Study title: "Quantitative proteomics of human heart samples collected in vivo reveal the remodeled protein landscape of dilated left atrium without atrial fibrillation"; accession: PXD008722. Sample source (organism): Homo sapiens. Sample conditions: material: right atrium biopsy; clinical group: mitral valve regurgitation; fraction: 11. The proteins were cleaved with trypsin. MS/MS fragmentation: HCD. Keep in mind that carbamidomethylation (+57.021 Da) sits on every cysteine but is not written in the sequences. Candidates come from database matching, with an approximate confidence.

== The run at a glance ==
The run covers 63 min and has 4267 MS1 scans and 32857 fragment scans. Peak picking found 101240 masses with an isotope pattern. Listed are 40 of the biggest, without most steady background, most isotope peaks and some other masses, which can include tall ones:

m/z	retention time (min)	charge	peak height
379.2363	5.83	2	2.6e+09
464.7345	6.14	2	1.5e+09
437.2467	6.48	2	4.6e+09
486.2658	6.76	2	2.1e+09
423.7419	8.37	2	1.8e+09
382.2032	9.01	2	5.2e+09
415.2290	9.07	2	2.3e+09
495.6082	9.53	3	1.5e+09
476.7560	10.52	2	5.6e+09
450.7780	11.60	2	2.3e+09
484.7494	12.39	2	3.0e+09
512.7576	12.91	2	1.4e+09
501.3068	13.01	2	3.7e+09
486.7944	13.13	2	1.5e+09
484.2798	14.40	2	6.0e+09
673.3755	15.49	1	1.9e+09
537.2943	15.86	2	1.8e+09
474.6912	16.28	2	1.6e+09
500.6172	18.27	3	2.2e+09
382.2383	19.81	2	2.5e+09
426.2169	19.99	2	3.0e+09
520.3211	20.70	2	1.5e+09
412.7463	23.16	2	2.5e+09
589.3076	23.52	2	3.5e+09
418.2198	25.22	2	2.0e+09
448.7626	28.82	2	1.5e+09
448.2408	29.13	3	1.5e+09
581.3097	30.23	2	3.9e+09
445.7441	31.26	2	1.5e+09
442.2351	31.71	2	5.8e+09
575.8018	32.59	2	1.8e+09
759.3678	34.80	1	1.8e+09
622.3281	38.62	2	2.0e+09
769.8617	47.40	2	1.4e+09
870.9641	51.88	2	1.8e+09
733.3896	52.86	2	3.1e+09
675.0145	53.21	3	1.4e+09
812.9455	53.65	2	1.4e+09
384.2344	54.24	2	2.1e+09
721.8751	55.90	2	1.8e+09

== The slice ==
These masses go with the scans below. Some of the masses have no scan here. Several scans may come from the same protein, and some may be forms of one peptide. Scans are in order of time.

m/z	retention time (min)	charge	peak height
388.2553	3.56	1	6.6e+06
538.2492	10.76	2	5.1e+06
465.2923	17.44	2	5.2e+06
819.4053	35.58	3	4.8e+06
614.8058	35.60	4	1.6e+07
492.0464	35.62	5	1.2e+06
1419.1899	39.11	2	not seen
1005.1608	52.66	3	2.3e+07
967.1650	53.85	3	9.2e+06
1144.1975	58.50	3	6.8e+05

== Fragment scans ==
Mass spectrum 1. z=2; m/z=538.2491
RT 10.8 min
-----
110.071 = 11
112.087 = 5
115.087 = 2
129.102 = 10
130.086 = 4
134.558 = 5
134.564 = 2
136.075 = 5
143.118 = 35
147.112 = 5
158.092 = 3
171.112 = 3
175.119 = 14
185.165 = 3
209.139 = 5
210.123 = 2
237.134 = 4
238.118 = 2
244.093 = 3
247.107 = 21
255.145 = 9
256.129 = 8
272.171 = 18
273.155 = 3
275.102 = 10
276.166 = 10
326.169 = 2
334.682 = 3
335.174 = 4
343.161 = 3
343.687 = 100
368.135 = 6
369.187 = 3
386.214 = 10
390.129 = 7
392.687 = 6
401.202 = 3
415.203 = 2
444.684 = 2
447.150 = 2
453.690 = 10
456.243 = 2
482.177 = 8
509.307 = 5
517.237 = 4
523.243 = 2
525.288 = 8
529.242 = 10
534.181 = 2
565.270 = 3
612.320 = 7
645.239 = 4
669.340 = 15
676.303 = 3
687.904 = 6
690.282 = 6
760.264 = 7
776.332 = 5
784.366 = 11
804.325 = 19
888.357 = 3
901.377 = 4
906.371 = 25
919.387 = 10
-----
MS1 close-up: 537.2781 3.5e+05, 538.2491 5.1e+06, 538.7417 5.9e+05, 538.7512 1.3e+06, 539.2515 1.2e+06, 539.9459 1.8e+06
Explained peaks:
112.087: Imm-R-NH3
136.075: Imm-Y
158.092: y1-NH3
175.119: y1
247.107: a2
255.145: y2-NH3
272.171: y2
275.102: b2
334.682: y6-H2O++
335.174: y6-NH3++
343.687: y6++
369.187: y3-NH3
386.214: y3
390.129: b3
392.687: y7-NH3++
401.202: y7++
415.203: GSRN internal
447.150: b4
525.288: y4-NH3
529.242: parent-H2O++
534.181: b5
612.320: y5-NH3
669.340: y6-NH3
690.282: b6
776.332: a7
784.366: y7-NH3
804.325: b7
901.377: b8
Sequence: (pyro)-QYDGSRNPR (confidence 99%)

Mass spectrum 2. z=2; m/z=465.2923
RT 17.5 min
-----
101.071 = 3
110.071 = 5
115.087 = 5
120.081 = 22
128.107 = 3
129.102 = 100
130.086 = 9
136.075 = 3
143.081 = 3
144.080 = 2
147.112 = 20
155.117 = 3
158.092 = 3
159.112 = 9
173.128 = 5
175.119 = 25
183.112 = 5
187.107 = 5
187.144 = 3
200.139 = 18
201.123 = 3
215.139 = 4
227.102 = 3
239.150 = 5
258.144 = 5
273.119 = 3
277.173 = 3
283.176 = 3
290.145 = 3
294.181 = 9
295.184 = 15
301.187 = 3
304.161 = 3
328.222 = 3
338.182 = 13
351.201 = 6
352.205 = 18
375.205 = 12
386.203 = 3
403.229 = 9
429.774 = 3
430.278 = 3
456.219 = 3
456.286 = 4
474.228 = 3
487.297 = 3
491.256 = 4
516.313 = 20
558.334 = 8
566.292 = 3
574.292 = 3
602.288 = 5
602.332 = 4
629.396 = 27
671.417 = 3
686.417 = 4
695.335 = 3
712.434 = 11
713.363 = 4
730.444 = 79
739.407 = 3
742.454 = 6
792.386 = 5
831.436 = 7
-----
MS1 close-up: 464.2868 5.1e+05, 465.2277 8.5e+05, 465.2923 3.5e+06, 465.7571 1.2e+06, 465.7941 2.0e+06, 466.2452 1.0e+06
Explained peaks:
158.092: y1-NH3
175.119: y1
183.112: b2-NH3
200.139: b2
273.119: y2-NH3
283.176: b3-H2O
290.145: y2
301.187: b3
328.222: TLL internal
386.203: y3-NH3
403.229: y3
429.774: y7++
456.286: parent-H2O++
516.313: y4
629.396: y5
712.434: y6-H2O
730.444: y6
Sequence: AKTLLIDR (confidence 99%)

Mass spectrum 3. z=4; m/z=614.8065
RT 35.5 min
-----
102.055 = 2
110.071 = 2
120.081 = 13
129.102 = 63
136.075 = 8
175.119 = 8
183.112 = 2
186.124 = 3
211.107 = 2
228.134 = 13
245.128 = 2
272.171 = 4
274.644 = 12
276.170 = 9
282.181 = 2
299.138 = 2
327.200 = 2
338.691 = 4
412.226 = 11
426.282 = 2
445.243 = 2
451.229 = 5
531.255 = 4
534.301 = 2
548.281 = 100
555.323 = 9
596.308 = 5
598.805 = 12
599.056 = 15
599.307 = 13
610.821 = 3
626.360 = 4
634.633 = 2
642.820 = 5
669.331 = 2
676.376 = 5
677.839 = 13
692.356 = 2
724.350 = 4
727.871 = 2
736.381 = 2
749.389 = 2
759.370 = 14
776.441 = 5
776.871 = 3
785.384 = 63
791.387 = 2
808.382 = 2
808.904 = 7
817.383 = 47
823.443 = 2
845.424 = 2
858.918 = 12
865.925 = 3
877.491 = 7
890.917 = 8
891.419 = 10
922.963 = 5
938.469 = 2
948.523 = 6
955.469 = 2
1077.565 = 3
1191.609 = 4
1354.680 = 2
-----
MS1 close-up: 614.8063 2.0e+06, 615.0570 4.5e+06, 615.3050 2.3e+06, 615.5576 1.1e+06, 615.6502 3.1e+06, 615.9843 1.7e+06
Explained peaks:
102.055: Imm-E
120.081: b2-NH3++
136.075: Imm-Y
175.119: y1
245.128: PF internal
274.644: y4++
276.170: FK internal
338.691: y5++
412.226: y6++
426.282: b4
451.229: y3
531.255: y4-NH3
548.281: y4
555.323: b5
598.805: parent-CH4SO++++
599.056: parent-CH4SO++++ 13C
599.307: parent-CH4SO++++ 13C2
626.360: b6
634.633: y15+++
642.820: b11++
669.331: b17+++
676.376: y5
724.350: b12++
808.382: b14-H2O++
817.383: b14++
823.443: y6
890.917: b15++
891.419: b15++ 13C
938.469: y7
Sequence: RVAVEAPM(ox)REEYADFKPFER (confidence 99%)
Probable co-eluting peptide: INVYYNEATGGKYVPR/3 at m/z 615.32, with b2 228.134, y2 272.171, b3 327.200, y4 534.301, y7 776.441, y8 877.491, y9 948.523, y10 1077.565, y11 1191.609, y12 1354.680

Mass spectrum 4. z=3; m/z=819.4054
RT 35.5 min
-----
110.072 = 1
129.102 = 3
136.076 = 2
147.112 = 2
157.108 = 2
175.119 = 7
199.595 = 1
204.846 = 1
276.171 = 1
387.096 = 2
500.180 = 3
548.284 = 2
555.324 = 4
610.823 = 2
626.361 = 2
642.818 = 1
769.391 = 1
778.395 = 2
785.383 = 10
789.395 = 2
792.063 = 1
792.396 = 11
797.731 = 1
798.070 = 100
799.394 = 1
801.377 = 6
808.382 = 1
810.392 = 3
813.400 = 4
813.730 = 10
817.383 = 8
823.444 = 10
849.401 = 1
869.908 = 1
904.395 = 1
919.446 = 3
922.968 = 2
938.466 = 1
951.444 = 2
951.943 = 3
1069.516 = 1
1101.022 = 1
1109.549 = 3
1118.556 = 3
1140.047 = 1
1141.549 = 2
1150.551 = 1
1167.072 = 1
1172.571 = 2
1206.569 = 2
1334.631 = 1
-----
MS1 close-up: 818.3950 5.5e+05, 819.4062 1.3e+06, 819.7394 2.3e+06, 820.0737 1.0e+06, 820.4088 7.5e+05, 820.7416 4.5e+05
The same neutral mass as scan 3, in a different charge state and at about the same time. Recurring here: scan 3's b5, b6, b11++, b14++, y1, y4, y6 and y7.
Explained peaks:
136.076: Imm-Y
157.108: y1-H2O
175.119: y1
548.284: y4
555.324: b5
626.361: b6
642.818: b11++
798.070: parent-CH4SO+++
808.382: b14-H2O++
813.400: parent-H2O+++
813.730: parent-NH3+++
817.383: b14++
823.444: y6
919.446: y15-CH4SO++
938.466: y7
951.444: y15++
951.943: y15++ 13C
1101.022: y18++
1118.556: y19-CH4SO++
1141.549: b19++
1150.551: y19++
1172.571: y9
Sequence: RVAVEAPM(ox)REEYADFKPFER (confidence 90%)

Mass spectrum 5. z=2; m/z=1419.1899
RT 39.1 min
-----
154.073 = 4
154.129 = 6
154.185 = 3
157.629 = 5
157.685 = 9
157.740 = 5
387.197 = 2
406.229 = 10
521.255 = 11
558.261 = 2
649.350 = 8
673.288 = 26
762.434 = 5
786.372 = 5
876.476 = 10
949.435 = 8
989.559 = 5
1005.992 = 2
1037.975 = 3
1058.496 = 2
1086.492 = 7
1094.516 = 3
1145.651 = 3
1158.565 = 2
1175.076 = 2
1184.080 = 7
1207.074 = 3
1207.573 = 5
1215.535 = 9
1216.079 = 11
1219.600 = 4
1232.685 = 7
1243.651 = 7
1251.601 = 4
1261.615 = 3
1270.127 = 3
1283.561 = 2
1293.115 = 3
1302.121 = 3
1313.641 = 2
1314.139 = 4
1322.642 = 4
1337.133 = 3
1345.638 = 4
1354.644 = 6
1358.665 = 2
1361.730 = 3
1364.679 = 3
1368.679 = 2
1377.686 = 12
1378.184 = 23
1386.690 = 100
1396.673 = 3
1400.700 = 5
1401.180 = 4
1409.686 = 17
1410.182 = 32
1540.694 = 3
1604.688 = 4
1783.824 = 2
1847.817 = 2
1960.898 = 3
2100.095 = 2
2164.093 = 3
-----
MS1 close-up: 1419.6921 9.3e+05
Explained peaks:
387.197: b3
406.229: y4
521.255: y5
558.261: b5
649.350: y6
673.288: b6
762.434: y7
786.372: b7
876.476: y8
949.435: b8
989.559: y9
1037.975: b18++
1058.496: a9
1086.492: b9
1094.516: b19++
1145.651: y11
1158.565: b20++
1207.074: b21-H2O++
1207.573: b21-NH3++
1215.535: b10
1216.079: b21++
1232.685: y12
1251.601: b22++
1293.115: b23-H2O++
1302.121: b23++
1337.133: b24-NH3++
1345.638: b24++
1361.730: y13
1386.690: parent-CH4SO++
1409.686: parent-H2O++
1410.182: parent-NH3++
1540.694: b13-CH4SO
1604.688: b13
1783.824: b16-CH4SO
1847.817: b16
1960.898: b17
2100.095: y19-CH4SO
2164.093: y19
Sequence: TREGNDLYHEM(ox)IESGVINLKDATSK picked at isotope +1 (confidence 99%)

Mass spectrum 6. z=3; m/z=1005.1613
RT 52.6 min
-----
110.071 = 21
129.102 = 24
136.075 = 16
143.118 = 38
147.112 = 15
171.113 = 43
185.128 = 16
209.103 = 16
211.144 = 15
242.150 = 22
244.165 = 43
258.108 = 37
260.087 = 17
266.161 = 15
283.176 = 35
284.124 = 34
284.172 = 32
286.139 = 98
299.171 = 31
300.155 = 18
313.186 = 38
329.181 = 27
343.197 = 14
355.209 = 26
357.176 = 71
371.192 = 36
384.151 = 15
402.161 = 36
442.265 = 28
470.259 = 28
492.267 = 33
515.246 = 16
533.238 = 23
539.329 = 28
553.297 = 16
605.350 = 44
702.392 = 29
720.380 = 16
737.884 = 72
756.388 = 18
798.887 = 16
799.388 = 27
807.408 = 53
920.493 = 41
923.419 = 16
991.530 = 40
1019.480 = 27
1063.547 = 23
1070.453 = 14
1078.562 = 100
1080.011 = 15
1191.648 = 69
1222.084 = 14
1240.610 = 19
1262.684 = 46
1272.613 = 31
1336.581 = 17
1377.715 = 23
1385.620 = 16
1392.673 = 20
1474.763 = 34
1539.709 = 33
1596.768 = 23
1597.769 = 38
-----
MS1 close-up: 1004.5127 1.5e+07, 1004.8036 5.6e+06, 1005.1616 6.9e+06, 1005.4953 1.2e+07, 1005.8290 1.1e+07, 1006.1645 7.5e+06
Explained peaks: nothing assigned
Sequence: not identified

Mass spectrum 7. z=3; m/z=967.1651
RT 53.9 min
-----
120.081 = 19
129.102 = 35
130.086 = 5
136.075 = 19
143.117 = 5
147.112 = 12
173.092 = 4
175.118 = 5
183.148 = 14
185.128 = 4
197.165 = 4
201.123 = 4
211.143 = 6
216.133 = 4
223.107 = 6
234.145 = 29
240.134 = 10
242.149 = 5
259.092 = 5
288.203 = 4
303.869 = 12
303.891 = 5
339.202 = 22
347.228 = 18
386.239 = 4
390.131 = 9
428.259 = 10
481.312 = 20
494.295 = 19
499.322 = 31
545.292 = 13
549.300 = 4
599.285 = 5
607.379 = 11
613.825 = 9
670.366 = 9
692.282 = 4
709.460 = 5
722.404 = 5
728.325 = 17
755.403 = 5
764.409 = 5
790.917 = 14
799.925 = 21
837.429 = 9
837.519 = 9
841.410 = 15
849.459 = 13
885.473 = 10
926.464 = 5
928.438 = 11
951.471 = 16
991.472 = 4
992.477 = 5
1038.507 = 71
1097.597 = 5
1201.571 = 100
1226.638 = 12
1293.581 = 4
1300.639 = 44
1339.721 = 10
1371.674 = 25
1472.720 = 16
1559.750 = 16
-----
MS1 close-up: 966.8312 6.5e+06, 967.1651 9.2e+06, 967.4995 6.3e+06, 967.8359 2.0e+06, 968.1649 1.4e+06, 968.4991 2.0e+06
Explained peaks:
120.081: Imm-F
129.102: y1-H2O
130.086: y1-NH3
136.075: Imm-Y
147.112: y1
173.092: TA internal
183.148: IP-CO internal
201.123: LS internal
211.143: IP internal
216.133: y2-H2O
234.145: y2
240.134: b2-H2O
242.149: LQ internal
259.092: EE internal
339.202: PLQ internal
347.228: y3
386.239: b3
390.131: MEE internal
481.312: b4-H2O
494.295: y4
499.322: b4
549.300: b9++
599.285: PLQME internal
607.379: y5
613.825: b10++
670.366: b11++
709.460: b6
722.404: y6
728.325: PLQMEE internal
755.403: b13-H2O++
764.409: b13++
790.917: b14-H2O++
799.925: b14++
837.429: y7
837.519: b7
849.459: b15++
951.471: y8
1038.507: y9
1097.597: b9
1201.571: y10
1226.638: b10
1300.639: y11
1339.721: b11
1371.674: y12
1472.720: y13
1559.750: y14
Sequence: KEKIPLQMEELSTAVYSNDDLFISK picked at isotope +1 (confidence 99%)

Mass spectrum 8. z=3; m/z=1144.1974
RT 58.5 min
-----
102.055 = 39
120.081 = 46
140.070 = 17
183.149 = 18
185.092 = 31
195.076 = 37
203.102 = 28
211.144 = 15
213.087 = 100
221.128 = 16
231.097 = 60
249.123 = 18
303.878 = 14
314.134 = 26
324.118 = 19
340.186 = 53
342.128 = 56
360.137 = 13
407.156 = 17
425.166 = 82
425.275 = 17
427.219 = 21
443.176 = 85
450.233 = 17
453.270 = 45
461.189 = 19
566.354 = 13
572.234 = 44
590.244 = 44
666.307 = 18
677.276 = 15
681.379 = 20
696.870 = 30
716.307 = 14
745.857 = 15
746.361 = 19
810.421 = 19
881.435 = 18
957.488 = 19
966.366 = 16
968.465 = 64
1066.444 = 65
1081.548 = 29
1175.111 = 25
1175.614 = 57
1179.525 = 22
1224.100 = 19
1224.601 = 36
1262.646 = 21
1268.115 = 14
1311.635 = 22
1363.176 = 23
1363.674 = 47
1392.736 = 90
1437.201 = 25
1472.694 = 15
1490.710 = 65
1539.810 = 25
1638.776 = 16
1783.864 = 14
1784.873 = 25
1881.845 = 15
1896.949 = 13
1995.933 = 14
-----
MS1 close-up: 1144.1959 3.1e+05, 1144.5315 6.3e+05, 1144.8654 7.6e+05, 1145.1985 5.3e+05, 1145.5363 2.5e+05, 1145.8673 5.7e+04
Explained peaks:
102.055: a1
120.081: Imm-F
183.149: PI-CO internal
185.092: SP internal
203.102: a2
211.144: PI internal
213.087: b2-H2O
221.128: TF-CO internal
231.097: b2
249.123: TF internal
340.186: PIE internal
342.128: b3-H2O
360.137: b3
425.275: PTLI internal
427.219: SPIE internal
443.176: b4-H2O
450.233: y4-H3PO4
453.270: PIEI internal
461.189: b4
566.354: PIEII internal
590.244: b5-H2O
666.307: y6-H3PO4
677.276: b6-H2O
681.379: PIEIID internal
696.870: y13-H3PO4++
745.857: y13++
746.361: y13++ 13C
881.435: y8-H3PO4
966.366: b9-H2O
968.465: y9-H3PO4
1066.444: y9
1081.548: y10-H3PO4
1175.111: y21-H3PO4++
1175.614: y21-H3PO4++ 13C
1179.525: y10
1224.100: y21++
1224.601: y21++ 13C
1363.176: y25-H3PO4++
1363.674: y25-H3PO4++ 13C
1392.736: y13-H3PO4
1472.694: y13-H2O
1490.710: y13
1539.810: y14-H3PO4
1783.864: y16-H3PO4
1784.873: y16-H3PO4 13C
1881.845: y16
1896.949: y17-H3PO4
Sequence: ETETFSDSSPIEIIDEFPTLISSKTDS(ph)FSK (confidence 85%)

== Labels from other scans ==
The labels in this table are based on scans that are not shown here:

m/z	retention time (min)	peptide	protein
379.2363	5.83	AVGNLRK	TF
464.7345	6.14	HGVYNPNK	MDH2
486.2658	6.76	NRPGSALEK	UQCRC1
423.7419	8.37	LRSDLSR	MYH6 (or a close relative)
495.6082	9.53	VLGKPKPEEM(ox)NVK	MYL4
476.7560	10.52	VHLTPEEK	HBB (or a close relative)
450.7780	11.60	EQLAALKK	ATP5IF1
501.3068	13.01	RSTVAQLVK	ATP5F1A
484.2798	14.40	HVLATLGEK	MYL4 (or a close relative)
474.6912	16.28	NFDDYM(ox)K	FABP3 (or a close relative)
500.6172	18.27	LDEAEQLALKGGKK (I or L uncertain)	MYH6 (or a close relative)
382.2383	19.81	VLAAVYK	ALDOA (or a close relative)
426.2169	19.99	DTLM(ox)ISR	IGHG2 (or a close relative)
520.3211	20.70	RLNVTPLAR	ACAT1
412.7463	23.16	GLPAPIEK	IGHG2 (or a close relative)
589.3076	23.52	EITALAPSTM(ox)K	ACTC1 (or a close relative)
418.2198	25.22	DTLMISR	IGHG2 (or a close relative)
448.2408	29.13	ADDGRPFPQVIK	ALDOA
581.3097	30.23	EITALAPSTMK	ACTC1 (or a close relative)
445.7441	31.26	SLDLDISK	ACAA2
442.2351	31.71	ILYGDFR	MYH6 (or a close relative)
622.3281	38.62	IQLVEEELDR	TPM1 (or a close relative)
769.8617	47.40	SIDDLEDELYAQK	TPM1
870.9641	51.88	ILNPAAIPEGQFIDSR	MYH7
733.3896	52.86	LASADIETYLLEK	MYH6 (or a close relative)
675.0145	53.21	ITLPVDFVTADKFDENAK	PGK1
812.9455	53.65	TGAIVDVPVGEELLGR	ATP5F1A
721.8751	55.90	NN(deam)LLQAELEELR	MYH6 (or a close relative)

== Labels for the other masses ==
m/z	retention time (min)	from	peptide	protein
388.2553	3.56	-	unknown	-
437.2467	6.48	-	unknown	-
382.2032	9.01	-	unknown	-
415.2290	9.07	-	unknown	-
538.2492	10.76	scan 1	(pyro)-QYDGSRNPR	PGRMC2
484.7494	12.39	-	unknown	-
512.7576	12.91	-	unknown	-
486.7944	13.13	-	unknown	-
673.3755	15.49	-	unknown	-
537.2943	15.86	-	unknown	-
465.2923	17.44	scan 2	AKTLLIDR	RTN4
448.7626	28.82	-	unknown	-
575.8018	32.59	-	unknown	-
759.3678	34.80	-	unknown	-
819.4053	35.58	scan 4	RVAVEAPM(ox)REEYADFKPFER	RTN4
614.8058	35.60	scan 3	RVAVEAPM(ox)REEYADFKPFER	RTN4
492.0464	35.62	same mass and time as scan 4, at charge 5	RVAVEAPM(ox)REEYADFKPFER	RTN4
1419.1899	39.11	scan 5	TREGNDLYHEM(ox)IESGVINLKDATSK picked at isotope +1	ATP5F1B
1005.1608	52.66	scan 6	unknown	-
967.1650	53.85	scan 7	KEKIPLQMEELSTAVYSNDDLFISK picked at isotope +1	RTN4
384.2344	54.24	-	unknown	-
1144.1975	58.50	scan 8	ETETFSDSSPIEIIDEFPTLISSKTDS(ph)FSK	RTN4

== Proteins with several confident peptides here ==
- Scans 2, 3, 4, 7 and 8: 4 peptides of Reticulon-4 (RTN4, Q9NQC3). These scans cover residues 280-287, 373-392, 825-849 and 855-884 of its 1192 residues.